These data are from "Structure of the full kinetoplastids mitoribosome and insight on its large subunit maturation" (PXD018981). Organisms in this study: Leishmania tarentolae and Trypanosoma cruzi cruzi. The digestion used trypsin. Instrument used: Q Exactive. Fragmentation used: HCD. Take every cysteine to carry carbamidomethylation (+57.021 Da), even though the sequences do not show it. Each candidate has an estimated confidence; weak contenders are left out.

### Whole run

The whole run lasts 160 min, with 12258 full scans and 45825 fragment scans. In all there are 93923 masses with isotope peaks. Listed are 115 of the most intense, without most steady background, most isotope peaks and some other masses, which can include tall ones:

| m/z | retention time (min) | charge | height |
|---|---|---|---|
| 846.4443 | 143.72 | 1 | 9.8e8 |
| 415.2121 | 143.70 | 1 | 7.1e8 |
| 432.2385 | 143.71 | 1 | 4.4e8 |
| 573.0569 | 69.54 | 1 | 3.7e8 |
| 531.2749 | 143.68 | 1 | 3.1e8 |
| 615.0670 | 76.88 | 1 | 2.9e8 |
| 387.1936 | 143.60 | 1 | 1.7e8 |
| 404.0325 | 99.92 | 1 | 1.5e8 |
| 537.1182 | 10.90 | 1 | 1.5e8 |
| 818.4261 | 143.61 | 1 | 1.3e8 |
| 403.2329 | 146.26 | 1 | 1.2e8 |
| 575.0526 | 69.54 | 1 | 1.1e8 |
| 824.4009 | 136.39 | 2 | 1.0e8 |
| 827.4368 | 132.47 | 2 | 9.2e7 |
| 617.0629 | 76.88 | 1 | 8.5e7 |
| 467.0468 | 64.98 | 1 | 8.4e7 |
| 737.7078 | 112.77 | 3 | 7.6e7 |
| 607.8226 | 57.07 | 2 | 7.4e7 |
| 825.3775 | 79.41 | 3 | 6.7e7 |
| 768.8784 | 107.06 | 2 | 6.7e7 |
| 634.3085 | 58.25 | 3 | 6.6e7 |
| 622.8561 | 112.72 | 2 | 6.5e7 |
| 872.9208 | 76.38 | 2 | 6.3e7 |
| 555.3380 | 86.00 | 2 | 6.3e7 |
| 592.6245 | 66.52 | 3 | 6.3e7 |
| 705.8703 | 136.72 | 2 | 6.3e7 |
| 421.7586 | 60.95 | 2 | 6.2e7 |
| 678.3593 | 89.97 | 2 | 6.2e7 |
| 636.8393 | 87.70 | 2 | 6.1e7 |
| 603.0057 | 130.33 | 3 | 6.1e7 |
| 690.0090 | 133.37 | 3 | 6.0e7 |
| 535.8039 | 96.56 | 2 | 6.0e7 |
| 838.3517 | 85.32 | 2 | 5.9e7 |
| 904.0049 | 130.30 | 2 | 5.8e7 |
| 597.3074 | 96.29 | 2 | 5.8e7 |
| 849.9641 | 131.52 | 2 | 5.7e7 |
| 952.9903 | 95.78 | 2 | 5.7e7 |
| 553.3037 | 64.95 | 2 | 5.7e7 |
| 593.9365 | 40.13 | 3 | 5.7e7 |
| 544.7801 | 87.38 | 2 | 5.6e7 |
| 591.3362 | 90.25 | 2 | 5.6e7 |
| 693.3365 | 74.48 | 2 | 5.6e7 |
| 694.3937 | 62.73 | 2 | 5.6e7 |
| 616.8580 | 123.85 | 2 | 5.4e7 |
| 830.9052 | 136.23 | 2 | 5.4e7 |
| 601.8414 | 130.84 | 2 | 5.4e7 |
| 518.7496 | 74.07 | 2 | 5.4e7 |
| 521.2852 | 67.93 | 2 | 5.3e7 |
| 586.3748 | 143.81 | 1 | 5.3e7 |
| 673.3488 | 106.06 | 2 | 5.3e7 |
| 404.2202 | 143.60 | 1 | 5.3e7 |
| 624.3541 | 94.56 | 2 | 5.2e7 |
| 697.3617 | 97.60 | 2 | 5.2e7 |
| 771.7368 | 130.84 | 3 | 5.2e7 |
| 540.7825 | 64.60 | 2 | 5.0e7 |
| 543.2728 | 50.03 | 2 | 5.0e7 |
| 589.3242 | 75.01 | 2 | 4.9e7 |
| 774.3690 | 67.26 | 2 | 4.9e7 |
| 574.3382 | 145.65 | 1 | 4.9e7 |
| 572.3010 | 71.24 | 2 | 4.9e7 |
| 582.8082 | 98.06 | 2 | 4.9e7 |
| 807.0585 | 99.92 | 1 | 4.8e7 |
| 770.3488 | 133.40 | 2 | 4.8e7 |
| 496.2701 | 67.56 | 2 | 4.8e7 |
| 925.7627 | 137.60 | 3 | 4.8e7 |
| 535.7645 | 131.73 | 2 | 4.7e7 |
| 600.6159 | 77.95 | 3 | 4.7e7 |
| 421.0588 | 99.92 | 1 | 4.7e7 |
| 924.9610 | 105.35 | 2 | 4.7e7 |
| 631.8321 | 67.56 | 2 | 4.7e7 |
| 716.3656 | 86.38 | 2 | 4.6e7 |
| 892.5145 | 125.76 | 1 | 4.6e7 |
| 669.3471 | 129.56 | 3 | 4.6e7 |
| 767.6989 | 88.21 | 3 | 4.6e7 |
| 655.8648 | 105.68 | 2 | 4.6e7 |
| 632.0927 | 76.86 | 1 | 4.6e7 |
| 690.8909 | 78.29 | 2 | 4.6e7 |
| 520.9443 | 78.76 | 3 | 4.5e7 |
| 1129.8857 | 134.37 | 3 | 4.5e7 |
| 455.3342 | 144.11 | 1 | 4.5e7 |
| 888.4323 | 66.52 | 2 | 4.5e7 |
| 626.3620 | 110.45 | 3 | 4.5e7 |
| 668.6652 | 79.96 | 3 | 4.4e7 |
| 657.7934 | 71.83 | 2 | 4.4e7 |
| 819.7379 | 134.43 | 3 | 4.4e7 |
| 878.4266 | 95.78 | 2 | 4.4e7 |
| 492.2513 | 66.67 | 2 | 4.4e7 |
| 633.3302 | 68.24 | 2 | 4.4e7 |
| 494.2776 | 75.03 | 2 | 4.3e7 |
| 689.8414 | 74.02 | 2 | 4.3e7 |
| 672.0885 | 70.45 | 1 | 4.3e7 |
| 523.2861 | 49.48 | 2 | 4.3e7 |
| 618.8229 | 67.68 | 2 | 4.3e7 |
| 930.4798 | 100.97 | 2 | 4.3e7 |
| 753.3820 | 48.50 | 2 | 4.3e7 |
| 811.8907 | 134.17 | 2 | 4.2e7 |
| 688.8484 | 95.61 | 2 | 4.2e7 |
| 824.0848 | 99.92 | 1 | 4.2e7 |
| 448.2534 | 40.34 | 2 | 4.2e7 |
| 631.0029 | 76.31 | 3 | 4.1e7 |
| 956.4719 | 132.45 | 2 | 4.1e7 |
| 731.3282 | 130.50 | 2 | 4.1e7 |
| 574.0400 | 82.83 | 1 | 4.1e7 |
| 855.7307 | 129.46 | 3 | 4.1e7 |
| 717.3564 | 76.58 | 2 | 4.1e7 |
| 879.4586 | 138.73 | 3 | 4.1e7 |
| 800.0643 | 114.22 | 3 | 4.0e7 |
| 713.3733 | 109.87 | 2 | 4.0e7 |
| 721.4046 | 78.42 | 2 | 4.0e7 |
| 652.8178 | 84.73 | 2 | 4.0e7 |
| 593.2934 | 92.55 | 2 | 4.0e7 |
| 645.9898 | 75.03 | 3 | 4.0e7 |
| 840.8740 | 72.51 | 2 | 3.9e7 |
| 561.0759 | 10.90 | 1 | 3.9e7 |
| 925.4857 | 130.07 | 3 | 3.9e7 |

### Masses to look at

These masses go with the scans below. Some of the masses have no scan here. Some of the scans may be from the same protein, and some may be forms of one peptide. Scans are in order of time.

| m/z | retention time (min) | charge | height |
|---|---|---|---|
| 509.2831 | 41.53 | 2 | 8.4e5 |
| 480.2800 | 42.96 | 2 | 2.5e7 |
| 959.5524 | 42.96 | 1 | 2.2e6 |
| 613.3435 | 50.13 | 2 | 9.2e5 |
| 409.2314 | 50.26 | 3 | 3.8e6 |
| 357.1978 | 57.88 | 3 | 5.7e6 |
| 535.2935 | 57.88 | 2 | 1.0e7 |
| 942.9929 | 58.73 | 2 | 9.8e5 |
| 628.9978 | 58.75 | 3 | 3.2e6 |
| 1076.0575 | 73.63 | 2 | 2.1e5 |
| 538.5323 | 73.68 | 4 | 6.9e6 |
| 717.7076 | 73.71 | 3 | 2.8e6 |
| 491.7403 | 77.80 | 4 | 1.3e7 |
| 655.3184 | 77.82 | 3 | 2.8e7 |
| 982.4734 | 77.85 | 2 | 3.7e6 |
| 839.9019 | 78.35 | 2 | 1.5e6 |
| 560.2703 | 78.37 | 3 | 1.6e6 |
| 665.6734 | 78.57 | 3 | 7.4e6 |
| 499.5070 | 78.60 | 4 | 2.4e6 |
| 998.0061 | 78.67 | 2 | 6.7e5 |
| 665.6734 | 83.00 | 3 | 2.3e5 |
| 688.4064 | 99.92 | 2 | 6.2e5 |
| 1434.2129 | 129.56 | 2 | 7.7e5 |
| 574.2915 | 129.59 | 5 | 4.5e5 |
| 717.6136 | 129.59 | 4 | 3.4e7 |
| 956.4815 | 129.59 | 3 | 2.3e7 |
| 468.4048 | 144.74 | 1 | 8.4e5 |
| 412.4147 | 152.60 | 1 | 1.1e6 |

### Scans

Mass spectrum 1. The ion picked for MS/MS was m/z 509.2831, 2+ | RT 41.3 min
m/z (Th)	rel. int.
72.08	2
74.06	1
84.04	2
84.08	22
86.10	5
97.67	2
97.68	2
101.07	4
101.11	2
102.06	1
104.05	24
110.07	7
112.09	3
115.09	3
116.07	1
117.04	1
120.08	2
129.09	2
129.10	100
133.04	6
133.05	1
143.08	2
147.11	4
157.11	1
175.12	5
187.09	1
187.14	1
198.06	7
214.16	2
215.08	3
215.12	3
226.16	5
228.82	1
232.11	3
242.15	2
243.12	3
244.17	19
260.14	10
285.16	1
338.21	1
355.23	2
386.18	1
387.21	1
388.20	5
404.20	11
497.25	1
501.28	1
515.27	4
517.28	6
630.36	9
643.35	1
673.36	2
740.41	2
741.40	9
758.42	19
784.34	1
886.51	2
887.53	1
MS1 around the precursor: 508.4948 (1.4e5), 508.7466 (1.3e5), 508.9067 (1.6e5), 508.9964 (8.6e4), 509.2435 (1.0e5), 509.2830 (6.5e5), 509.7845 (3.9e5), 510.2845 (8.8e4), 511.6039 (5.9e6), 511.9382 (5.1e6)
Fragment assignments: 129.10 -> y1-H2O, 104.05 -> imm. M, 84.08 -> imm. K-NH3, 758.42 -> y6, 244.17 -> y2, 404.20 -> y3, 260.14 -> b2, 630.36 -> y5, 741.40 -> y6-NH3, 133.04 -> imm. C(cam), 517.28 -> y4, 388.20 -> b3, 86.10 -> imm. L/I, 226.16 -> y2-H2O, 147.11 -> y1, 101.07 -> imm. Q, 515.27 -> QLLC internal, 243.12 -> b2-NH3, 84.04 -> imm. Q-NH3, 355.23 -> QLL internal, 101.11 -> imm. K, 387.21 -> LLC internal, 501.28 -> b4
ID: MKQLLCPK
Est. probability: 0.99
Source protein: Ribosomal protein S9 (LtaPh_2314400, A0A640KID9)

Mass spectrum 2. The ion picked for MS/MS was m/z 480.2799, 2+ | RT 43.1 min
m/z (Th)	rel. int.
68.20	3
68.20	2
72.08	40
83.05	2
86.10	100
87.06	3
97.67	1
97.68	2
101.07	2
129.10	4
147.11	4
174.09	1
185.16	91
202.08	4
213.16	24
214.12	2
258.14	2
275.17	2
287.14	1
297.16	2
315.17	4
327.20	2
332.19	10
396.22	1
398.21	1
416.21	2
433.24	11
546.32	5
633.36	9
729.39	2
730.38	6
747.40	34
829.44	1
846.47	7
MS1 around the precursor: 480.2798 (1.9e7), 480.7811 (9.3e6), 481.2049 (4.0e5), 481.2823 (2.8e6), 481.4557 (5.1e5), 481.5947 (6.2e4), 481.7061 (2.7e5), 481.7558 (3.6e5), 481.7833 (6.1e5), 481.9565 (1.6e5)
Fragment assignments: 86.10 -> imm. L/I, 185.16 -> a2, 72.08 -> imm. V, 747.40 -> y7, 213.16 -> b2, 433.24 -> y4, 332.19 -> y3, 633.36 -> y6, 846.47 -> y8, 730.38 -> y7-NH3, 546.32 -> y5, 129.10 -> y1-H2O, 147.11 -> y1, 315.17 -> y3-NH3, 202.08 -> NS internal, 87.06 -> imm. N, 275.17 -> y2, 258.14 -> y2-NH3, 729.39 -> y7-H2O, 416.21 -> y4-NH3, 101.07 -> imm. Q, 214.12 -> VN internal, 327.20 -> b3, 829.44 -> y8-NH3, 287.14 -> TGQ internal, 396.22 -> b4-H2O, 174.09 -> NS-CO internal
ID: LVNSLTGQK
Est. probability: 0.99
Source protein: Ribosomal protein S9 (LtaPh_2314400, A0A640KID9)

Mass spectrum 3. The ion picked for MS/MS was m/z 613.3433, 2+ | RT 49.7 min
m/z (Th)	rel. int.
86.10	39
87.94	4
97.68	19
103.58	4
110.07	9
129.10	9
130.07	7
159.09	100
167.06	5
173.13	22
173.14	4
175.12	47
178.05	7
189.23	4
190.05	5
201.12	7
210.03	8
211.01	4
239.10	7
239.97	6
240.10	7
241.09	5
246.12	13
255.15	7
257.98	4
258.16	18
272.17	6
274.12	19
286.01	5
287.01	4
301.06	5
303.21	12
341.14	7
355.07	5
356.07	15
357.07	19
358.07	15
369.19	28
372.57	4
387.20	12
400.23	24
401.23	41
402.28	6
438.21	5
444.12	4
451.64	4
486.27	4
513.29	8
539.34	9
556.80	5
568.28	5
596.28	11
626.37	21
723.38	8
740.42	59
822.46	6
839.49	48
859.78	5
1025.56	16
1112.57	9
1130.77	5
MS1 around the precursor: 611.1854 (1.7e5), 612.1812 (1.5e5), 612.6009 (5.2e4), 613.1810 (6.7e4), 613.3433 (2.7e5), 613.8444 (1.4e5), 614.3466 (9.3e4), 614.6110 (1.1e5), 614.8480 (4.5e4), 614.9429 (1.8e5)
Fragment assignments: 159.09 -> imm. W, 740.42 -> y6, 839.49 -> y7, 175.12 -> y1, 86.10 -> imm. L/I, 369.19 -> b3-H2O, 173.13 -> a2, 626.37 -> y5, 274.12 -> SW internal, 1025.56 -> y8, 246.12 -> SW-CO internal, 387.20 -> b3, 303.21 -> y2, 110.07 -> imm. H, 539.34 -> y4, 1112.57 -> y9, 513.29 -> y8++, 723.38 -> y6-NH3, 201.12 -> b2, 822.46 -> y7-NH3, 402.28 -> y3, 556.80 -> y9++, 486.27 -> b4
ID: LSWVNSHVKR
Est. probability: 0.99
Source protein: Ribosomal protein S9 (LtaPh_2314400, A0A640KID9)

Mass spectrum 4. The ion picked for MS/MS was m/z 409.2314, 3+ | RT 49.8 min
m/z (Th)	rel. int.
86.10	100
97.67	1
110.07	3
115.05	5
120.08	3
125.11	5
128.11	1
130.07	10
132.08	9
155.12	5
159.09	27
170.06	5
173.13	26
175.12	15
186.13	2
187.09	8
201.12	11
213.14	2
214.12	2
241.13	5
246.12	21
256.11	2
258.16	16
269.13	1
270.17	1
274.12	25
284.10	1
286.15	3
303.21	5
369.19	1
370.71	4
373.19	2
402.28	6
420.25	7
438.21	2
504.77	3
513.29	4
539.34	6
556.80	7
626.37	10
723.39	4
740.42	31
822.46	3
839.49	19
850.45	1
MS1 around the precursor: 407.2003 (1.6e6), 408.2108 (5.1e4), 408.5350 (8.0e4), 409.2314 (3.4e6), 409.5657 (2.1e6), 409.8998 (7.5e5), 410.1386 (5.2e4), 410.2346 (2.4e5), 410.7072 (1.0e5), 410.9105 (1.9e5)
Same neutral mass as scan 3, at another charge and at about the same time. The peaks in common include scan 3's y2, y3, y4, y5, y6, y7, y8++ and y9++.
Fragment assignments: 86.10 -> imm. L/I, 740.42 -> y6, 159.09 -> imm. W, 173.13 -> a2, 274.12 -> SW internal, 246.12 -> SW-CO internal, 839.49 -> y7, 258.16 -> WV-CO internal, 175.12 -> y1, 201.12 -> b2, 626.37 -> y5, 556.80 -> y9++, 420.25 -> y7++, 539.34 -> y4, 402.28 -> y3, 303.21 -> y2, 723.39 -> y6-NH3, 370.71 -> y6++, 513.29 -> y8++, 504.77 -> y8-NH3++, 822.46 -> y7-NH3, 286.15 -> WV internal, 110.07 -> imm. H, 214.12 -> VN internal, 438.21 -> VNSH internal, 256.11 -> SW-H2O internal, 373.19 -> SWV internal, 270.17 -> y4++, 369.19 -> b3-H2O
ID: LSWVNSHVKR
Est. probability: 0.99
Source protein: Ribosomal protein S9 (LtaPh_2314400, A0A640KID9)

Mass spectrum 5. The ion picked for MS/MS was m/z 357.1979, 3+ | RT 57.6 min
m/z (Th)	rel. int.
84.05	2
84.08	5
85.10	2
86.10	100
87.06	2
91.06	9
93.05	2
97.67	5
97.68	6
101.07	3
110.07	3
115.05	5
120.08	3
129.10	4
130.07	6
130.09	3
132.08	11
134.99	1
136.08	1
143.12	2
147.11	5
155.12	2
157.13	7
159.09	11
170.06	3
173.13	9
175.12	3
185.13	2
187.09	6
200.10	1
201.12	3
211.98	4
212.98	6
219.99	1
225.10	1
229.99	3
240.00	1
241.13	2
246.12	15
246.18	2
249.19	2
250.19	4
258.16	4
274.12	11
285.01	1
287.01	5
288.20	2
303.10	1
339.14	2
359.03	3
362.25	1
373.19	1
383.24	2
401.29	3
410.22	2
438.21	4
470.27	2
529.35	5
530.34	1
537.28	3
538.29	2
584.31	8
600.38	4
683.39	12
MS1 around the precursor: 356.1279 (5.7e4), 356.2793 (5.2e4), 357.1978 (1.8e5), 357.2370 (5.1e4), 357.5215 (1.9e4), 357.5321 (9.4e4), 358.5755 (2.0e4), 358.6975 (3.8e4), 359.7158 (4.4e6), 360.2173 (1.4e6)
Relative to scan 3, the neutral mass is about 156.10 Da lighter. The peaks in common include that scan's b2. Shifted by that mass: scan 3's y2 to 147.11 (y1 here), y3 to 246.18 (y2 here), y4 to 383.24 (y3 here), y5 to 470.27 (y4 here), y6 to 584.31 (y5 here).
Fragment assignments: 86.10 -> imm. L/I, 246.12 -> SW-CO internal, 683.39 -> y6, 159.09 -> imm. W, 274.12 -> SW internal, 173.13 -> a2, 584.31 -> y5, 147.11 -> y1, 84.08 -> imm. K-NH3, 438.21 -> VNSH internal, 129.10 -> y1-H2O, 110.07 -> imm. H, 201.12 -> b2, 130.09 -> y1-NH3, 246.18 -> y2, 383.24 -> y3, 339.14 -> NSH internal, 470.27 -> y4, 87.06 -> imm. N, 373.19 -> SWV internal, 225.10 -> SH internal
ID: LSWVNSHVK
Est. probability: 0.99
Source protein: Ribosomal protein S9 (LtaPh_2314400, A0A640KID9)

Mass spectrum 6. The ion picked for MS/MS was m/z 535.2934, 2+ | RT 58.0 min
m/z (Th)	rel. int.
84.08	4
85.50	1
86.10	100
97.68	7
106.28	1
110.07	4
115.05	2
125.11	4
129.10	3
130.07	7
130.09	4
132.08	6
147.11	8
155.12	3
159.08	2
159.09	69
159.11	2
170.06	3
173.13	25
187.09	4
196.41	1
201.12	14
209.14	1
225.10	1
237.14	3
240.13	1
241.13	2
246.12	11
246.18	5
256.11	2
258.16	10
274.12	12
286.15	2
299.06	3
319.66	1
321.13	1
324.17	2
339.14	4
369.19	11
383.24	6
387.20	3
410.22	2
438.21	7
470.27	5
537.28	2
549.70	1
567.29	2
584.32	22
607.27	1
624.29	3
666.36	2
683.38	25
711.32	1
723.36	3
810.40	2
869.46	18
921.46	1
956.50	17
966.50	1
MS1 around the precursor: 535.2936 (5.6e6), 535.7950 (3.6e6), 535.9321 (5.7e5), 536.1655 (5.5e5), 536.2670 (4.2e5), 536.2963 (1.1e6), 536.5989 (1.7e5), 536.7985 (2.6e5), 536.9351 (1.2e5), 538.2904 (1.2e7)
Same neutral mass as scan 5, in a different charge state and at about the same time. Shared peaks include scan 5's b2, y1, y2, y3, y4, y5 and y6.
Fragment assignments: 86.10 -> imm. L/I, 159.09 -> imm. W, 683.38 -> y6, 173.13 -> a2, 584.32 -> y5, 869.46 -> y7, 956.50 -> y8, 201.12 -> b2, 274.12 -> SW internal, 246.12 -> SW-CO internal, 369.19 -> b3-H2O, 258.16 -> WV-CO internal, 147.11 -> y1, 438.21 -> VNSH internal, 383.24 -> y3, 470.27 -> y4, 246.18 -> y2, 130.09 -> y1-NH3, 110.07 -> imm. H, 339.14 -> NSH internal, 84.08 -> imm. K-NH3, 129.10 -> y1-H2O, 237.14 -> HV internal, 387.20 -> b3, 666.36 -> y6-NH3, 286.15 -> WV internal, 256.11 -> SW-H2O internal, 567.29 -> y5-NH3, 324.17 -> SHV internal, 209.14 -> HV-CO internal, 225.10 -> SH internal, 321.13 -> NSH-H2O internal
ID: LSWVNSHVK
Est. probability: 0.99
Source protein: Ribosomal protein S9 (LtaPh_2314400, A0A640KID9)

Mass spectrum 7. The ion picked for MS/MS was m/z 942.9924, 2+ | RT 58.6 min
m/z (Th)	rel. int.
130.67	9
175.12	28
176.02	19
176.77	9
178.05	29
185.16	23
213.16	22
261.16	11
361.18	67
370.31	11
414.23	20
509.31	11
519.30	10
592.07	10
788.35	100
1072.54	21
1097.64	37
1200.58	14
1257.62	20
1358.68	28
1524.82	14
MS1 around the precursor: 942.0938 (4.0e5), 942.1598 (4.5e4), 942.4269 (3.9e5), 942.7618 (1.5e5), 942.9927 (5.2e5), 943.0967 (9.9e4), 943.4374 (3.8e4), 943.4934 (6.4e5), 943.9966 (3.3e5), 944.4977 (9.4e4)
Compared with scan 2, the neutral mass is about 925.42 Da heavier. The peaks in common include scan 2's b2. Moved by the same mass: that scan's y1 to 1072.54 (y10 here), y3 to 1257.62 (y12 here), y4 to 1358.68 (y13 here).
Fragment assignments: 788.35 -> y7, 361.18 -> y3, 1097.64 -> b11, 175.12 -> y1, 1358.68 -> y13, 185.16 -> a2, 213.16 -> b2, 1072.54 -> y10, 1257.62 -> y12, 414.23 -> b4, 1524.82 -> b15, 509.31 -> b5-H2O
ID: LVNSLTGQKGVPQSDGER
Est. probability: 0.99
Source protein: Ribosomal protein S9 (LtaPh_2314400, A0A640KID9)

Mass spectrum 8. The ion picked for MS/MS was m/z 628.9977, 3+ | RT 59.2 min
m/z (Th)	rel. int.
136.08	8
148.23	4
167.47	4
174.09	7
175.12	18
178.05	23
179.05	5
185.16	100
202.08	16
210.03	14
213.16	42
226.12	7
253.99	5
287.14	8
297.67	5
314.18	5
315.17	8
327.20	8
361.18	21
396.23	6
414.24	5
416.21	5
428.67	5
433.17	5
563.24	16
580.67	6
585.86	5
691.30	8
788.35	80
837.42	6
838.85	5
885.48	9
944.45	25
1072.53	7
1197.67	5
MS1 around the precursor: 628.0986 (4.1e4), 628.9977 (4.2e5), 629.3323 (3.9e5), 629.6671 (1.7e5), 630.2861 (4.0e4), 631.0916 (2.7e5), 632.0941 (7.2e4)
The same neutral mass as scan 7, at another charge. The peaks in common include that scan's b2, b4, y1, y3, y7 and y10.
Fragment assignments: 185.16 -> a2, 788.35 -> y7, 213.16 -> b2, 944.45 -> y9, 361.18 -> y3, 175.12 -> y1, 563.24 -> y5, 202.08 -> NS internal, 691.30 -> y6, 315.17 -> NSL internal, 327.20 -> b3, 287.14 -> y2-NH3, 1072.53 -> y10, 226.12 -> PQ internal, 174.09 -> NS-CO internal, 396.23 -> b4-H2O, 414.24 -> b4, 416.21 -> NSLT internal, 314.18 -> GQK internal
ID: LVNSLTGQKGVPQSDGER
Est. probability: 0.99
Source protein: Ribosomal protein S9 (LtaPh_2314400, A0A640KID9)

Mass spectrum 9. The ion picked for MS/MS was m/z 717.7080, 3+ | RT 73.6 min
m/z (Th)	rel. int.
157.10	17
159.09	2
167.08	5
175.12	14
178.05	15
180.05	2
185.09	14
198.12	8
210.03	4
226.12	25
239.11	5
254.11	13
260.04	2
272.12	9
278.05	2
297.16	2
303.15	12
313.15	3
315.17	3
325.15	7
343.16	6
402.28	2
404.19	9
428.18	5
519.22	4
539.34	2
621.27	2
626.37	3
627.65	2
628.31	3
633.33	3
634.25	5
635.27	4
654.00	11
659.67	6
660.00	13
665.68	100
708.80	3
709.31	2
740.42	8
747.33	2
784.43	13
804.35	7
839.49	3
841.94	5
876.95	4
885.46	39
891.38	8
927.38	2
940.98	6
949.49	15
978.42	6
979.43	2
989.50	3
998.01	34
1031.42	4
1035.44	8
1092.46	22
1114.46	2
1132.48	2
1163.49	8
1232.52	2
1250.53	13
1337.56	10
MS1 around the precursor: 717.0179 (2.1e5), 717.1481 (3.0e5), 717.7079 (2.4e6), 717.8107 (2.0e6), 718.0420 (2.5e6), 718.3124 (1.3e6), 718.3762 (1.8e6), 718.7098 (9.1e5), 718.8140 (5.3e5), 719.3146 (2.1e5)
Relative to scan 4, the neutral mass is about 925.43 Da heavier. Recurring here: scan 4's y1, y3, y4, y5, y6 and y7.
Fragment assignments: 665.68 -> y17+++, 885.46 -> y15++, 998.01 -> y17++, 157.10 -> b2, 949.49 -> y16++, 175.12 -> y1, 784.43 -> y13++, 740.42 -> y6, 940.98 -> y16-NH3++, 841.94 -> y14++, 428.18 -> PQSD internal, 876.95 -> y15-NH3++, 633.33 -> y16+++, 313.15 -> PQS internal, 839.49 -> y7, 626.37 -> y5, 989.50 -> y17-NH3++, 159.09 -> imm. W, 539.34 -> y4, 402.28 -> y3
ID: GVPQSDGERLSWVNSHVKR
Est. probability: 0.99
Source protein: Ribosomal protein S9 (LtaPh_2314400, A0A640KID9)

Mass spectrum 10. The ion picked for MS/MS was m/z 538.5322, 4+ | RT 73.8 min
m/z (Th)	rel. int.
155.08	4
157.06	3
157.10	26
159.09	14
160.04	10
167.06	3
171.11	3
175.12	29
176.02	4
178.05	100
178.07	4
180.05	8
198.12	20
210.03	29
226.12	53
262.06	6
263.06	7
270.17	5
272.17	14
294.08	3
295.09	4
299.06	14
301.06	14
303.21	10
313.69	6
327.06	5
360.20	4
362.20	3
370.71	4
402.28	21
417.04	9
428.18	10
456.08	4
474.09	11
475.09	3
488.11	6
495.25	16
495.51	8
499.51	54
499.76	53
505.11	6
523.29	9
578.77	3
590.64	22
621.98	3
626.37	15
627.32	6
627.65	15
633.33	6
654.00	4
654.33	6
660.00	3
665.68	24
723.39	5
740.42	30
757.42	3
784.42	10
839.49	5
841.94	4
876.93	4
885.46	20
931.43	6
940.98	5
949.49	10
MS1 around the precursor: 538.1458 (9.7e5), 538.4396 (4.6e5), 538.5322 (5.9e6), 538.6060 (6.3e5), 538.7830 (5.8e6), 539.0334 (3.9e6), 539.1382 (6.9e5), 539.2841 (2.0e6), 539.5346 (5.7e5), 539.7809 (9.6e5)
The same neutral mass as scan 9, at another charge and at about the same time. Shared peaks include that scan's y6, y7, y13++, y14++, y15++, y16++, y16+++ and y17+++.
Fragment assignments: 499.51 -> y17++++, 499.76 -> y17++++ isotope, 740.42 -> y6, 175.12 -> y1, 157.10 -> b2, 665.68 -> y17+++, 590.64 -> y15+++, 402.28 -> y3, 885.46 -> y15++, 626.37 -> y5, 159.09 -> imm. W, 428.18 -> PQSD internal, 784.42 -> y13++, 949.49 -> y16++, 303.21 -> y2, 523.29 -> y13+++, 313.69 -> y5++, 633.33 -> y16+++, 270.17 -> y4++, 839.49 -> y7, 723.39 -> y6-NH3, 940.98 -> y16-NH3++, 876.93 -> y15-NH3++, 841.94 -> y14++, 370.71 -> y6++, 362.20 -> y6-NH3++
ID: GVPQSDGERLSWVNSHVKR
Est. probability: 0.99
Source protein: Ribosomal protein S9 (LtaPh_2314400, A0A640KID9)

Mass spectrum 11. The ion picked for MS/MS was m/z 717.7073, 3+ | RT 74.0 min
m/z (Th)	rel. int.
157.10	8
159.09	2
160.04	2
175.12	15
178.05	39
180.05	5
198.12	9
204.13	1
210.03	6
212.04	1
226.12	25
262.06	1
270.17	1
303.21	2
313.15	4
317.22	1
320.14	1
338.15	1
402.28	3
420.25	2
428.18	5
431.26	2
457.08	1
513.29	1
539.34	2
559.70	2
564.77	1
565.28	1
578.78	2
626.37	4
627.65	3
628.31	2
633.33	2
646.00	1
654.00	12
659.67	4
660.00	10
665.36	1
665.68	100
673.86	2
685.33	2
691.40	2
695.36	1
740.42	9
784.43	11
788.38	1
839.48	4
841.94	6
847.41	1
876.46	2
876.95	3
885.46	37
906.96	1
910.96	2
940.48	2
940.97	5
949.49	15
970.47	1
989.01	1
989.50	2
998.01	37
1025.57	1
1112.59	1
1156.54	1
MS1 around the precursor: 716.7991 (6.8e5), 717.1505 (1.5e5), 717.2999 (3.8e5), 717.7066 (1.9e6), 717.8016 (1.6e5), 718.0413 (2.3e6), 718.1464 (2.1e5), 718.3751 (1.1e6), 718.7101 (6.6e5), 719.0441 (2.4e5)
The same neutral mass as scan 10, in a different charge state and at about the same time. Shared peaks include that scan's y6, y7, y13++, y14++, y15++, y16++, y16+++ and y17+++.
Fragment assignments: 665.68 -> y17+++, 885.46 -> y15++, 998.01 -> y17++, 226.12 -> PQ internal, 175.12 -> y1, 949.49 -> y16++, 784.43 -> y13++, 740.42 -> y6, 198.12 -> PQ-CO internal, 157.10 -> b2, 841.94 -> y14++, 940.97 -> y16-NH3++, 428.18 -> PQSD internal, 839.48 -> y7, 626.37 -> y5, 313.15 -> PQS internal, 876.95 -> y15-NH3++, 402.28 -> y3, 940.48 -> y16-H2O++, 633.33 -> y16+++, 989.50 -> y17-NH3++, 159.09 -> imm. W, 691.40 -> y11++, 420.25 -> y7++, 539.34 -> y4, 876.46 -> y15-H2O++, 303.21 -> y2, 270.17 -> y4++, 1112.59 -> y9, 513.29 -> y8++, 1025.57 -> y8, 989.01 -> b18++
ID: GVPQSDGERLSWVNSHVKR
Est. probability: 0.99
Source protein: Ribosomal protein S9 (LtaPh_2314400, A0A640KID9)

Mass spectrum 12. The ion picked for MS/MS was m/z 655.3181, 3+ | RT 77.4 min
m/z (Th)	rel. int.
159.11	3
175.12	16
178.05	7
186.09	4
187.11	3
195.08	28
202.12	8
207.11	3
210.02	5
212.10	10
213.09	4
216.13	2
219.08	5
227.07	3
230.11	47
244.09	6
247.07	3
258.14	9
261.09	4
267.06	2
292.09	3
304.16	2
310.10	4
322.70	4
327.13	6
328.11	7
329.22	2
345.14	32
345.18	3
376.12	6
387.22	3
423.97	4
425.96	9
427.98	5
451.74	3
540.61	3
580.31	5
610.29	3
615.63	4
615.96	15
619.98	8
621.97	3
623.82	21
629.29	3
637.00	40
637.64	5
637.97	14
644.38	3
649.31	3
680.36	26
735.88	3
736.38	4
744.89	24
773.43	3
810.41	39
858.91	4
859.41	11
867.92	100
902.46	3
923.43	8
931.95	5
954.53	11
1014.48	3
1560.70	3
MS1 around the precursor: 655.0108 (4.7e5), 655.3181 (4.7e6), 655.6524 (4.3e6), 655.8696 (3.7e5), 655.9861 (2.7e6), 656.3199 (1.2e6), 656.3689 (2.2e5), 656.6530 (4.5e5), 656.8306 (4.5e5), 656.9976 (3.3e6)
Fragment assignments: 867.92 -> y14++, 230.11 -> b2, 810.41 -> y13++, 345.14 -> b3, 680.36 -> y11++, 744.89 -> y12++, 623.82 -> y10++, 175.12 -> y1, 859.41 -> y14-NH3++, 212.10 -> b2-H2O, 258.14 -> KE internal, 923.43 -> y15-NH3++, 202.12 -> a2, 328.11 -> b3-NH3, 376.12 -> DME internal, 327.13 -> b3-H2O, 244.09 -> QD internal, 580.31 -> y9++, 219.08 -> DM-CO internal, 931.95 -> y15++, 858.91 -> y14-H2O++, 736.38 -> y12-NH3++, 322.70 -> y5++, 213.09 -> b2-NH3, 261.09 -> ME internal, 902.46 -> y7, 735.88 -> y12-H2O++, 451.74 -> y7++, 649.31 -> prec-H2O+++, 247.07 -> DM internal, 1014.48 -> y8-NH3, 644.38 -> y5, 387.22 -> y6++, 773.43 -> y6, 540.61 -> y13+++, 329.22 -> LSK internal, 304.16 -> y2, 216.13 -> SK internal
ID: TQDMELSKEEEALRER
Est. probability: 0.99
Source protein: Ribosomal protein S9 (LtaPh_2314400, A0A640KID9)

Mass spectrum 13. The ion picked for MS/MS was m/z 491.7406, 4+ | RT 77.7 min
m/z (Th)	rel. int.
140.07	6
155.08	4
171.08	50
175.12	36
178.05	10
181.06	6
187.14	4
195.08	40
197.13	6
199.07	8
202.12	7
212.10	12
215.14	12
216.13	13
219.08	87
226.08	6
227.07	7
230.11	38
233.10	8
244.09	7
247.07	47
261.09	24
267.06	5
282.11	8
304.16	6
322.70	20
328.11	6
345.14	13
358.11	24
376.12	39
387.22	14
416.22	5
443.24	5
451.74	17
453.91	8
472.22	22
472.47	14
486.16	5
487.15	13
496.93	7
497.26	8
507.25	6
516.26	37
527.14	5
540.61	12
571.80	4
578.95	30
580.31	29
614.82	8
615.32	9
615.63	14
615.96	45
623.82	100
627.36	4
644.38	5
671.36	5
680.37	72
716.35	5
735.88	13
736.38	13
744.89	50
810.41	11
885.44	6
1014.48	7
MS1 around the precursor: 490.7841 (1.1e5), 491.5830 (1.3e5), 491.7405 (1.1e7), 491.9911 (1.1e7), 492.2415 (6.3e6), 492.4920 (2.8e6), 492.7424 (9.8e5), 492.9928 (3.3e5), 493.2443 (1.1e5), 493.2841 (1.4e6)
Same neutral mass as scan 12, in a different charge state and at about the same time. Recurring here: scan 12's y6++, y7++, y9++, y10++, y11++, y12++, y13++ and y13+++.
Fragment assignments: 623.82 -> y10++, 219.08 -> DM-CO internal, 680.37 -> y11++, 744.89 -> y12++, 247.07 -> DM internal, 376.12 -> DME internal, 230.11 -> b2, 516.26 -> y8++, 175.12 -> y1, 578.95 -> y14+++, 580.31 -> y9++, 358.11 -> DME-H2O internal, 261.09 -> ME internal, 322.70 -> y5++, 451.74 -> y7++, 387.22 -> y6++, 736.38 -> y12-NH3++, 735.88 -> y12-H2O++, 345.14 -> b3, 216.13 -> SK internal, 540.61 -> y13+++, 212.10 -> b2-H2O, 810.41 -> y13++, 615.32 -> y10-NH3++, 614.82 -> y10-H2O++, 233.10 -> ME-CO internal, 453.91 -> y11+++, 497.26 -> y12+++ isotope, 202.12 -> a2, 496.93 -> y12+++, 1014.48 -> y8-NH3, 244.09 -> QD internal, 507.25 -> y8-H2O++, 304.16 -> y2, 328.11 -> b3-NH3, 885.44 -> y7-NH3, 443.24 -> y3-NH3, 644.38 -> y5, 416.22 -> y10+++, 671.36 -> y11-H2O++, 627.36 -> y5-NH3, 571.80 -> y9-NH3++
ID: TQDMELSKEEEALRER
Est. probability: 0.99
Source protein: Ribosomal protein S9 (LtaPh_2314400, A0A640KID9)

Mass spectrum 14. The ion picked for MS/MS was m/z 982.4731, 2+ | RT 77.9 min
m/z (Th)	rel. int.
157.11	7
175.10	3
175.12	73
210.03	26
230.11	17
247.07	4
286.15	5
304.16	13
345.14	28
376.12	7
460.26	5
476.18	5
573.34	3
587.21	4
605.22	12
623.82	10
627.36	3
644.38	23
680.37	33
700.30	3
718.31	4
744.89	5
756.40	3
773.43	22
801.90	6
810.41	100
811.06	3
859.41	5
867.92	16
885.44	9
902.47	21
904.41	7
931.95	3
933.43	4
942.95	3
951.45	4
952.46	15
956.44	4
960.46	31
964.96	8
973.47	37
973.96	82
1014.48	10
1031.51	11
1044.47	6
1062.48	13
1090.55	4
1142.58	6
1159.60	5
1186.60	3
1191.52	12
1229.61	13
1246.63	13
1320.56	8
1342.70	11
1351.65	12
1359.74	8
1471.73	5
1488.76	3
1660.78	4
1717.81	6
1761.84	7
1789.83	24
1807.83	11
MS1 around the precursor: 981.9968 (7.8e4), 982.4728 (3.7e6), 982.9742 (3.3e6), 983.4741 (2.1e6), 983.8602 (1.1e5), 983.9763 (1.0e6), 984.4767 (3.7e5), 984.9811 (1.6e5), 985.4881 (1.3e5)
Same neutral mass as scan 12, at another charge and at about the same time. The peaks in common include that scan's y6, y7, y10++, y11++, y12++, y13++, y14++ and y15++.
Fragment assignments: 810.41 -> y13++, 973.96 -> prec-NH3++, 175.12 -> y1, 973.47 -> prec-H2O++, 680.37 -> y11++, 345.14 -> b3, 1789.83 -> b15, 644.38 -> y5, 773.43 -> y6, 902.47 -> y7, 230.11 -> b2, 867.92 -> y14++, 1229.61 -> y10-NH3, 1062.48 -> b9, 1246.63 -> y10, 304.16 -> y2, 605.22 -> b5, 1191.52 -> b10, 1031.51 -> y8, 1342.70 -> y11-NH3, 623.82 -> y10++, 1014.48 -> y8-NH3, 885.44 -> y7-NH3, 1320.56 -> b11, 1359.74 -> y11, 1761.84 -> a15, 157.11 -> y1-H2O, 376.12 -> DME internal, 1142.58 -> y9-NH3, 801.90 -> y13-NH3++, 1044.47 -> b9-H2O, 1717.81 -> y14-NH3, 476.18 -> b4, 1159.60 -> y9, 744.89 -> y12++, 460.26 -> y3, 859.41 -> y14-NH3++, 286.15 -> y2-H2O, 1471.73 -> y12-NH3, 1660.78 -> b14, 718.31 -> b6, 933.43 -> b8, 247.07 -> DM internal, 587.21 -> b5-H2O, 756.40 -> y6-NH3, 627.36 -> y5-NH3, 931.95 -> y15++, 700.30 -> b6-H2O, 573.34 -> y4, 1488.76 -> y12
ID: TQDMELSKEEEALRER
Est. probability: 0.99
Source protein: Ribosomal protein S9 (LtaPh_2314400, A0A640KID9)

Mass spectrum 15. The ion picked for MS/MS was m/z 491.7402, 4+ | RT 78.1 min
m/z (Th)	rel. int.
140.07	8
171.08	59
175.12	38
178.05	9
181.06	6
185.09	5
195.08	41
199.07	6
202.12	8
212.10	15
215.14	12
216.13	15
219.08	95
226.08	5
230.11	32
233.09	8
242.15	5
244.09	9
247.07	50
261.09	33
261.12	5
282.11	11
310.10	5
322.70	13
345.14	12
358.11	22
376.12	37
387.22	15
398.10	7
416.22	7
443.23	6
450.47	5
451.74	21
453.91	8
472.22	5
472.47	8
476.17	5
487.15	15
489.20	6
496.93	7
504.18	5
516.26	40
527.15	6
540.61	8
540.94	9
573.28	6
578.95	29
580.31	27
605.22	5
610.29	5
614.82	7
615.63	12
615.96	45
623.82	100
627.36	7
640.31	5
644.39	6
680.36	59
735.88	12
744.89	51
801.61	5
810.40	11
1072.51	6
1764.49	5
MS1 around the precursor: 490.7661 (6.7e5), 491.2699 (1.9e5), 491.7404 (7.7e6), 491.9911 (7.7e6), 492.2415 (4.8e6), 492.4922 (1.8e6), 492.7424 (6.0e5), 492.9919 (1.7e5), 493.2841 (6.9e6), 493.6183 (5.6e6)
The same neutral mass as scan 14, in a different charge state and at about the same time. Recurring here: that scan's b3, b5, y1, y5, y10++, y11++, y12++ and y13++.
Fragment assignments: 623.82 -> y10++, 219.08 -> DM-CO internal, 680.36 -> y11++, 744.89 -> y12++, 247.07 -> DM internal, 516.26 -> y8++, 175.12 -> y1, 376.12 -> DME internal, 261.09 -> ME internal, 230.11 -> b2, 578.95 -> y14+++, 580.31 -> y9++, 358.11 -> DME-H2O internal, 451.74 -> y7++, 216.13 -> SK internal, 387.22 -> y6++, 212.10 -> b2-H2O, 322.70 -> y5++, 735.88 -> y12-H2O++, 345.14 -> b3, 810.40 -> y13++, 244.09 -> QD internal, 233.09 -> ME-CO internal, 202.12 -> a2, 453.91 -> y11+++, 540.61 -> y13+++, 627.36 -> y5-NH3, 614.82 -> y10-H2O++, 416.22 -> y10+++, 496.93 -> y12+++, 644.39 -> y5, 443.23 -> y3-NH3, 489.20 -> DMEL internal, 504.18 -> QDME internal, 605.22 -> b5
ID: TQDMELSKEEEALRER
Est. probability: 0.99
Source protein: Ribosomal protein S9 (LtaPh_2314400, A0A640KID9)

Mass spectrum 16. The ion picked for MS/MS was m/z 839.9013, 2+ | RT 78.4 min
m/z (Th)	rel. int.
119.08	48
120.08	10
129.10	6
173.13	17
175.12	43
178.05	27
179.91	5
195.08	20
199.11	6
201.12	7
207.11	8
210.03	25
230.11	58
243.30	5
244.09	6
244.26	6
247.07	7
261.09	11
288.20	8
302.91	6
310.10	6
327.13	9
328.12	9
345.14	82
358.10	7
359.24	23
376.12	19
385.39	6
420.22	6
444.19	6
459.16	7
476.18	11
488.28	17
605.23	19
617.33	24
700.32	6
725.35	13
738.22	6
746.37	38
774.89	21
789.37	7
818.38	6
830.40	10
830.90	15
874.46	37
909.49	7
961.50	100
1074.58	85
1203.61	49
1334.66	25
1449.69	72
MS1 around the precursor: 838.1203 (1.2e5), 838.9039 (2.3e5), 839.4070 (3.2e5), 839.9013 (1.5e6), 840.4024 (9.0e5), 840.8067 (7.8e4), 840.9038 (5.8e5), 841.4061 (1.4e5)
Compared with scan 14, the neutral mass is about 285.14 Da lighter. Recurring here: scan 14's b2, b3, b4, b5 and y1. Moved by the same mass: that scan's y4 to 288.20 (y2 here), y5 to 359.24 (y3 here), y6 to 488.28 (y4 here), y7 to 617.33 (y5 here), y8 to 746.37 (y6 here).
Fragment assignments: 961.50 -> y8, 1074.58 -> y9, 345.14 -> b3, 1449.69 -> y12, 230.11 -> b2, 1203.61 -> y10, 175.12 -> y1, 746.37 -> y6, 874.46 -> y7, 1334.66 -> y11, 617.33 -> y5, 359.24 -> y3, 605.23 -> b5, 376.12 -> DME internal, 488.28 -> y4, 173.13 -> LS-CO internal, 830.90 -> prec-H2O++, 725.35 -> y12++, 261.09 -> ME internal, 476.18 -> b4, 327.13 -> b3-H2O, 328.12 -> b3-NH3, 288.20 -> y2, 459.16 -> b4-NH3, 247.07 -> DM internal, 358.10 -> DME-H2O internal, 201.12 -> LS internal, 244.09 -> QD internal
ID: TQDMELSKEEEALR
Est. probability: 0.99
Source protein: Ribosomal protein S9 (LtaPh_2314400, A0A640KID9)

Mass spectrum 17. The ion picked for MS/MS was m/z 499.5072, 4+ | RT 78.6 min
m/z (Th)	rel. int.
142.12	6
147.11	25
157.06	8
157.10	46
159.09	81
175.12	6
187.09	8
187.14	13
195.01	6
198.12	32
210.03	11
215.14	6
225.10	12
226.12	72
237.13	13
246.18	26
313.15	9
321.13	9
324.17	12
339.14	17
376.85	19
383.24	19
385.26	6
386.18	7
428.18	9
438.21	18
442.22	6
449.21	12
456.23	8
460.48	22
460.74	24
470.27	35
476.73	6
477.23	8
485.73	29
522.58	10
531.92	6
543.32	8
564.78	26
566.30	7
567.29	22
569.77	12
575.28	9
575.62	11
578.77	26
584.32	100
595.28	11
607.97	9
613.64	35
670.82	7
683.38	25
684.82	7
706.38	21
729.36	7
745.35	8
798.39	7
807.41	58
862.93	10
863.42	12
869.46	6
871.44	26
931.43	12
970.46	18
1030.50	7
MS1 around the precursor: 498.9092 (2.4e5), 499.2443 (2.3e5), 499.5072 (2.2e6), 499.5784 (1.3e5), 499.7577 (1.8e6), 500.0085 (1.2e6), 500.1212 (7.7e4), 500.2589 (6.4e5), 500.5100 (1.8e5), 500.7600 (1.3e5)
Relative to scan 10, this peptide measures about 156.10 Da lighter. Shared peaks include that scan's b2. Shifted by that mass: scan 10's y2 to 147.11 (y1 here), y3 to 246.18 (y2 here), y5 to 470.27 (y4 here), y6 to 584.32 (y5 here), y7 to 683.38 (y6 here).
Fragment assignments: 584.32 -> y5, 159.09 -> imm. W, 226.12 -> PQ internal, 807.41 -> y14++, 157.10 -> b2, 613.64 -> y16+++, 470.27 -> y4, 198.12 -> PQ-CO internal, 246.18 -> y2, 871.44 -> y15++, 683.38 -> y6, 147.11 -> y1, 460.74 -> y16++++ isotope, 460.48 -> y16++++, 567.29 -> y5-NH3, 706.38 -> y12++, 383.24 -> y3, 438.21 -> VNSH internal, 339.14 -> NSH internal, 237.13 -> HV internal, 863.42 -> y15-NH3++ isotope, 225.10 -> SH internal, 324.17 -> SHV internal, 862.93 -> y15-NH3++, 313.15 -> PQS internal, 428.18 -> PQSD internal, 321.13 -> NSH-H2O internal, 566.30 -> y5-H2O, 869.46 -> y7
ID: GVPQSDGERLSWVNSHVK
Est. probability: 0.99
Source protein: Ribosomal protein S9 (LtaPh_2314400, A0A640KID9)

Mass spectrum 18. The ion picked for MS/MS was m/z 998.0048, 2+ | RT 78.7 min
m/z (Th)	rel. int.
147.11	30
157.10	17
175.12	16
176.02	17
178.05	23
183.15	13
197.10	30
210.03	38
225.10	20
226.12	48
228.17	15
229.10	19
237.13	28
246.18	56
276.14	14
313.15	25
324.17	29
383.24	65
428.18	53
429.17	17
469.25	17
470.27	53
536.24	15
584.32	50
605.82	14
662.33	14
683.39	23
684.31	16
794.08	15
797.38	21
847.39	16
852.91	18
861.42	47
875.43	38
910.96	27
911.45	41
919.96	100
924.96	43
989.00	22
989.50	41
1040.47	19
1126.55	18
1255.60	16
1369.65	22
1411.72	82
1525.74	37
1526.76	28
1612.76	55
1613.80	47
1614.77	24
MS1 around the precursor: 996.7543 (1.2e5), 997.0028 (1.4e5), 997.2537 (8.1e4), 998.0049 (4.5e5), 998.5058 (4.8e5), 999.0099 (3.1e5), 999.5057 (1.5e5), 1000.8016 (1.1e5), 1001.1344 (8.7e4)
Same neutral mass as scan 17, at another charge and at about the same time. Recurring here: that scan's b2, y1, y2, y3, y4, y5 and y6.
Fragment assignments: 919.96 -> y16++, 1411.72 -> b13, 383.24 -> y3, 246.18 -> y2, 1612.76 -> b15, 428.18 -> PQSD internal, 470.27 -> y4, 584.32 -> y5, 226.12 -> PQ internal, 1613.80 -> y14, 924.96 -> b17++, 989.50 -> prec-NH3++, 911.45 -> y16-NH3++, 875.43 -> b16++, 1525.74 -> b14, 147.11 -> y1, 197.10 -> SH-CO internal, 324.17 -> SHV internal, 1526.76 -> y13, 237.13 -> HV internal, 910.96 -> y16-H2O++, 313.15 -> PQS internal, 683.39 -> y6, 989.00 -> prec-H2O++, 225.10 -> SH internal, 1126.55 -> b11, 157.10 -> b2, 469.25 -> b5, 228.17 -> y2-H2O
ID: GVPQSDGERLSWVNSHVK
Est. probability: 0.99
Source protein: Ribosomal protein S9 (LtaPh_2314400, A0A640KID9)

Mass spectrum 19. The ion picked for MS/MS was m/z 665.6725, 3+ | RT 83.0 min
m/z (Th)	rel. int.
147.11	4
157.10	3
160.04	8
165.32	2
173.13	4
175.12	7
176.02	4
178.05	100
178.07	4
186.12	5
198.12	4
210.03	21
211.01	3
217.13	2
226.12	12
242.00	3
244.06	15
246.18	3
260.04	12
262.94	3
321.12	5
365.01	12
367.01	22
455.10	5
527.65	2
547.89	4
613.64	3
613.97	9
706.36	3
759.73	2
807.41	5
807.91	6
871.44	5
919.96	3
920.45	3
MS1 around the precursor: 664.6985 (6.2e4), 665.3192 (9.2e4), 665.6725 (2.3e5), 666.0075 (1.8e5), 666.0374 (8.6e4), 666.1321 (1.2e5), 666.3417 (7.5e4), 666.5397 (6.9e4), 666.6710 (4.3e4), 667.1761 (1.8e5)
The same neutral mass as scan 18, at another charge, but 4 min later. Shared peaks include scan 18's b2, y1, y2 and y16++.
Fragment assignments: 807.91 -> y14++ isotope, 807.41 -> y14++, 871.44 -> y15++, 147.11 -> y1, 246.18 -> y2, 920.45 -> y16++ isotope, 157.10 -> b2, 613.64 -> y16+++, 919.96 -> y16++, 706.36 -> b13++
ID: GVPQSDGERLSWVNSHVK
Est. probability: 0.90
Source protein: Ribosomal protein S9 (LtaPh_2314400, A0A640KID9)

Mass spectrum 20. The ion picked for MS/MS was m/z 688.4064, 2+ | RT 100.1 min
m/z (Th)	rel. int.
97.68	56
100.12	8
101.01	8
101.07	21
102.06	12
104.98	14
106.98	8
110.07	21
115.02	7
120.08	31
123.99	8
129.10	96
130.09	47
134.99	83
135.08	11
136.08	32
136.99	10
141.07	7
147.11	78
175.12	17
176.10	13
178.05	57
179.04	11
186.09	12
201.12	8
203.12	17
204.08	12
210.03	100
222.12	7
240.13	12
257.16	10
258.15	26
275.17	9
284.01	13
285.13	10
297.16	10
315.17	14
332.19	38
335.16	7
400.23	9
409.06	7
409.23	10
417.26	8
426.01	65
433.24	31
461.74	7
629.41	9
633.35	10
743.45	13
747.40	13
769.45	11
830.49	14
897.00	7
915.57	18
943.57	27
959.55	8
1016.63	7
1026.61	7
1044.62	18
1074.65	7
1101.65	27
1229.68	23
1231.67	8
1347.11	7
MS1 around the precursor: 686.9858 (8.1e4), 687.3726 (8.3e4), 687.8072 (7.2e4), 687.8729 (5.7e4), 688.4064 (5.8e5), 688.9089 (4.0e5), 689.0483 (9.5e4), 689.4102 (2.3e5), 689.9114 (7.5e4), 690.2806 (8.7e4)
Against scan 2, this peptide measures about 416.25 Da heavier. Recurring here: scan 2's y1, y2, y3, y4, y6 and y7. Moved by the same mass: that scan's b2 to 629.41 (b5 here), b3 to 743.45 (b6 here).
Fragment assignments: 129.10 -> y1-H2O, 147.11 -> y1, 130.09 -> y1-NH3, 332.19 -> y3, 120.08 -> imm. F, 433.24 -> y4, 1101.65 -> b10, 943.57 -> b8, 258.15 -> y2-NH3, 1229.68 -> b11, 101.07 -> imm. Q, 915.57 -> a8, 1044.62 -> b9, 315.17 -> y3-NH3, 830.49 -> b7, 743.45 -> b6, 747.40 -> y7, 257.16 -> y2-H2O, 633.35 -> y6, 400.23 -> b3-NH3, 275.17 -> y2, 629.41 -> b5, 959.55 -> y9, 417.26 -> b3, 1016.63 -> a9, 1026.61 -> b9-H2O
ID: LFRLVNSLTGQK
Est. probability: 0.99
Source protein: Ribosomal protein S9 (LtaPh_2314400, A0A640KID9)

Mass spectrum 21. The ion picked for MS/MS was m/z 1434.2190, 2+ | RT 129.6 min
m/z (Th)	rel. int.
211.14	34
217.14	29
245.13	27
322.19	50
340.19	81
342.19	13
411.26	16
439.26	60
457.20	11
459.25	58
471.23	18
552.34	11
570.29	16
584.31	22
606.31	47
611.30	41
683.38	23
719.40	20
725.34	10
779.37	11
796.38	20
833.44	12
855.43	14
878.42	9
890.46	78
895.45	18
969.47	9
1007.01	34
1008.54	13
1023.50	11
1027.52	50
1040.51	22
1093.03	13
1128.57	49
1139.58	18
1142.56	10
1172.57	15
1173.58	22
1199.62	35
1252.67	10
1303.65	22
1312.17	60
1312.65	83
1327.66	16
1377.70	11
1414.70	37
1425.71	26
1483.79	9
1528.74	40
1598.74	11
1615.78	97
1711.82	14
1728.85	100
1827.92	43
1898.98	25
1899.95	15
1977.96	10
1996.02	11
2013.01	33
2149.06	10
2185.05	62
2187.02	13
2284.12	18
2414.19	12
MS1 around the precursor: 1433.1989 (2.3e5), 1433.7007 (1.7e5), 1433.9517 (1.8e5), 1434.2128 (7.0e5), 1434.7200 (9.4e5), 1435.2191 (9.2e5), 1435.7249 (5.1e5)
Fragment assignments: 1728.85 -> y15, 1615.78 -> y14, 340.19 -> PLE internal, 890.46 -> y7, 2185.05 -> y20, 1312.17 -> y24++, 439.26 -> PLEV internal, 459.25 -> y3, 1027.52 -> y8, 322.19 -> y2, 1128.57 -> y9, 606.31 -> y4, 1827.92 -> y16, 611.30 -> PLEVGD internal, 1528.74 -> y13, 1414.70 -> y12, 1199.62 -> y10, 1007.01 -> y18++, 211.14 -> PL internal, 2013.01 -> y18, 217.14 -> a2, 245.13 -> b2, 1425.71 -> prec-NH3++, 1898.98 -> y17, 683.38 -> b6, 1303.65 -> y24-NH3++, 584.31 -> b5, 1040.51 -> b10, 719.40 -> y5, 1139.58 -> b11, 2284.12 -> y21, 471.23 -> MPLE internal, 1327.66 -> y11, 855.43 -> b8, 1711.82 -> y15-NH3, 342.19 -> b3, 1093.03 -> y20++, 833.44 -> y6, 1023.50 -> b10-NH3, 1598.74 -> y14-NH3, 1377.70 -> y25++, 1977.96 -> b19, 1142.56 -> y21++, 2149.06 -> b21, 1252.67 -> b12, 969.47 -> b9
ID: IMPLEVGDNAVLSNSQATHGNLFHFR
Est. probability: 0.99
Source protein: Ribosomal protein S9 (LtaPh_2314400, A0A640KID9)

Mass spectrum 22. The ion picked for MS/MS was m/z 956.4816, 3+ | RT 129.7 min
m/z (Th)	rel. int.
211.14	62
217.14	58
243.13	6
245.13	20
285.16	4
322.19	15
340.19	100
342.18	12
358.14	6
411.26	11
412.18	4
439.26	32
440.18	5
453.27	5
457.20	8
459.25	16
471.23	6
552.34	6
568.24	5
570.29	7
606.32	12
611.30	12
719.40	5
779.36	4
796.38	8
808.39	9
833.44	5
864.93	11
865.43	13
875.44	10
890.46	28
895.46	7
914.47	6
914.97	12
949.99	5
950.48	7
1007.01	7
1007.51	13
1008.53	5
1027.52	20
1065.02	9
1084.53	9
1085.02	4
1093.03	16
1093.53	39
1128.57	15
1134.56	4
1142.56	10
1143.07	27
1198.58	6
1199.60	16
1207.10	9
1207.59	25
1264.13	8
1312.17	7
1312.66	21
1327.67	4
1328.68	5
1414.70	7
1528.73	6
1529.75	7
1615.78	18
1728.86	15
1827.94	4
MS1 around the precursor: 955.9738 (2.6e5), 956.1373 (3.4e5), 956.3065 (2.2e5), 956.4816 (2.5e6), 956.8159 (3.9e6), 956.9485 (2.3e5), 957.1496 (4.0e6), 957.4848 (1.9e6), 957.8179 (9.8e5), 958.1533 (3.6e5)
Same neutral mass as scan 21, in a different charge state and at about the same time. Shared peaks include that scan's y13, y14, y15, y16, y18++, y20++, y21++ and y24++.
Fragment assignments: 340.19 -> PLE internal, 211.14 -> PL internal, 217.14 -> a2, 1093.53 -> y20++ isotope, 439.26 -> PLEV internal, 890.46 -> y7, 1143.07 -> y21++ isotope, 1207.59 -> y22++ isotope, 1027.52 -> y8, 245.13 -> b2, 1615.78 -> y14, 459.25 -> y3, 1093.03 -> y20++, 1199.60 -> y10, 1728.86 -> y15, 1128.57 -> y9, 322.19 -> y2, 1007.51 -> y18++ isotope, 865.43 -> y15++ isotope, 611.30 -> PLEVGD internal, 606.32 -> y4, 914.97 -> y16++ isotope, 342.18 -> b3, 864.93 -> y15++, 1142.56 -> y21++, 1207.10 -> y22++, 808.39 -> y14++, 1414.70 -> y12, 950.48 -> prec-H2O+++, 1007.01 -> y18++, 1312.17 -> y24++, 1528.73 -> y13, 914.47 -> y16++, 358.14 -> GDNA internal, 471.23 -> MPLE internal, 1198.58 -> y22-NH3++, 243.13 -> LE internal, 833.44 -> y6, 719.40 -> y5, 1328.68 -> y11 isotope, 949.99 -> y17++, 285.16 -> NAV internal, 1327.67 -> y11, 1827.94 -> y16
ID: IMPLEVGDNAVLSNSQATHGNLFHFR
Est. probability: 0.99
Source protein: Ribosomal protein S9 (LtaPh_2314400, A0A640KID9)

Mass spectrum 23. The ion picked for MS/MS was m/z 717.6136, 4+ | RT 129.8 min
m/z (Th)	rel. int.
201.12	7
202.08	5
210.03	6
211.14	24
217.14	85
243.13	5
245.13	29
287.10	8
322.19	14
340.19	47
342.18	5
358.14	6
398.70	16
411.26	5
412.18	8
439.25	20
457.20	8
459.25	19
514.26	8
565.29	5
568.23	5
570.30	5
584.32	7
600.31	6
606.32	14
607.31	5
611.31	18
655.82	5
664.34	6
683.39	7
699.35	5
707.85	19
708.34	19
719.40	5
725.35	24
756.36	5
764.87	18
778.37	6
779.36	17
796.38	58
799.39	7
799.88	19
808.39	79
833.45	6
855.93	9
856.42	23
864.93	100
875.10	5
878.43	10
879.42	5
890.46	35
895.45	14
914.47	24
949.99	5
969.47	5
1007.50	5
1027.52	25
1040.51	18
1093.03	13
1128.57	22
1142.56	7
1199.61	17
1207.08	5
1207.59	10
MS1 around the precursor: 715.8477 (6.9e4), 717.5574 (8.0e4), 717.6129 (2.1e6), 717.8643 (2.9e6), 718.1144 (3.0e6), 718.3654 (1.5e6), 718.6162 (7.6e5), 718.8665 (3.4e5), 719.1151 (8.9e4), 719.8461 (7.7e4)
The same neutral mass as scan 21, in a different charge state and at about the same time. The peaks in common include scan 21's y5, y6, y7, y8, y9, y10, y20++ and y21++.
Fragment assignments: 864.93 -> y15++, 217.14 -> a2, 808.39 -> y14++, 340.19 -> PLE internal, 890.46 -> y7, 245.13 -> b2, 1027.52 -> y8, 211.14 -> PL internal, 914.47 -> y16++, 856.42 -> y15-NH3++, 1128.57 -> y9, 439.25 -> PLEV internal, 459.25 -> y3, 707.85 -> y12++, 799.88 -> y14-NH3++, 611.31 -> PLEVGD internal, 764.87 -> y13++, 1040.51 -> b10, 1199.61 -> y10, 606.32 -> y4, 322.19 -> y2, 1093.03 -> y20++, 1207.59 -> y22++ isotope, 855.93 -> y15-H2O++, 287.10 -> GDN internal, 514.26 -> y8++, 201.12 -> LS internal, 1142.56 -> y21++, 584.32 -> b5, 799.39 -> y14-H2O++, 683.39 -> b6, 664.34 -> y11++, 600.31 -> y10++, 833.45 -> y6, 358.14 -> GDNA internal, 202.08 -> SN internal, 699.35 -> y12-NH3++, 969.47 -> b9, 949.99 -> y17++, 719.40 -> y5, 756.36 -> y13-NH3++, 1207.08 -> y22++, 243.13 -> LE internal, 655.82 -> y11-NH3++, 342.18 -> b3, 875.10 -> y24+++
ID: IMPLEVGDNAVLSNSQATHGNLFHFR
Est. probability: 0.99
Source protein: Ribosomal protein S9 (LtaPh_2314400, A0A640KID9)

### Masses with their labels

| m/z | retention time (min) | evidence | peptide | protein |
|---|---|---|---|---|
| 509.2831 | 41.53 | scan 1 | MKQLLCPK | Ribosomal protein S9 (A0A640KID9) |
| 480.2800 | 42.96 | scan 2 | LVNSLTGQK | Ribosomal protein S9 (A0A640KID9) |
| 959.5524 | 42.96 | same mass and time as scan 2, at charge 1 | LVNSLTGQK | Ribosomal protein S9 (A0A640KID9) |
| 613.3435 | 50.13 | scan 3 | LSWVNSHVKR | Ribosomal protein S9 (A0A640KID9) |
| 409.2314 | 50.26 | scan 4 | LSWVNSHVKR | Ribosomal protein S9 (A0A640KID9) |
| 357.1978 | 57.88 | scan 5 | LSWVNSHVK | Ribosomal protein S9 (A0A640KID9) |
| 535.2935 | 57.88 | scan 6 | LSWVNSHVK | Ribosomal protein S9 (A0A640KID9) |
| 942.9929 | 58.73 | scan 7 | LVNSLTGQKGVPQSDGER | Ribosomal protein S9 (A0A640KID9) |
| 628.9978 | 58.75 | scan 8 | LVNSLTGQKGVPQSDGER | Ribosomal protein S9 (A0A640KID9) |
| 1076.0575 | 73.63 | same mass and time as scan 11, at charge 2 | GVPQSDGERLSWVNSHVKR | Ribosomal protein S9 (A0A640KID9) |
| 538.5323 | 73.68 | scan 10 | GVPQSDGERLSWVNSHVKR | Ribosomal protein S9 (A0A640KID9) |
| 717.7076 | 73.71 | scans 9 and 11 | GVPQSDGERLSWVNSHVKR | Ribosomal protein S9 (A0A640KID9) |
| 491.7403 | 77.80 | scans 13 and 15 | TQDMELSKEEEALRER | Ribosomal protein S9 (A0A640KID9) |
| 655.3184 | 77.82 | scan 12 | TQDMELSKEEEALRER | Ribosomal protein S9 (A0A640KID9) |
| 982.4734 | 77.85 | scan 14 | TQDMELSKEEEALRER | Ribosomal protein S9 (A0A640KID9) |
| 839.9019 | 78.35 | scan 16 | TQDMELSKEEEALR | Ribosomal protein S9 (A0A640KID9) |
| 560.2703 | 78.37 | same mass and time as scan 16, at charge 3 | TQDMELSKEEEALR | Ribosomal protein S9 (A0A640KID9) |
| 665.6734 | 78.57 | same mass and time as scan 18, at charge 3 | GVPQSDGERLSWVNSHVK | Ribosomal protein S9 (A0A640KID9) |
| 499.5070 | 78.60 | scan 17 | GVPQSDGERLSWVNSHVK | Ribosomal protein S9 (A0A640KID9) |
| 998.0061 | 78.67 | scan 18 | GVPQSDGERLSWVNSHVK | Ribosomal protein S9 (A0A640KID9) |
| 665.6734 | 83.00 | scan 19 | GVPQSDGERLSWVNSHVK | Ribosomal protein S9 (A0A640KID9) |
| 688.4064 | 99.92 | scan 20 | LFRLVNSLTGQK | Ribosomal protein S9 (A0A640KID9) |
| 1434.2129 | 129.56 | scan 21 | IMPLEVGDNAVLSNSQATHGNLFHFR | Ribosomal protein S9 (A0A640KID9) |
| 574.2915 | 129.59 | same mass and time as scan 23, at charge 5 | IMPLEVGDNAVLSNSQATHGNLFHFR | Ribosomal protein S9 (A0A640KID9) |
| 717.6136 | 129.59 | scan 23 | IMPLEVGDNAVLSNSQATHGNLFHFR | Ribosomal protein S9 (A0A640KID9) |
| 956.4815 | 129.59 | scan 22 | IMPLEVGDNAVLSNSQATHGNLFHFR | Ribosomal protein S9 (A0A640KID9) |
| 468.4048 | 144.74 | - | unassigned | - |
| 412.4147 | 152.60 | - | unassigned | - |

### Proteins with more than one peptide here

- Scans 1, 2, 3, 4, 5, 6, 7, 8, 9, 10, 11, 12, 13, 14, 15, 16, 17, 18, 19, 20, 21, 22 and 23: 11 peptides of Ribosomal protein S9 (LtaPh_2314400, A0A640KID9). These scans cover residues 1-8 and 15-87 of its 441 residues.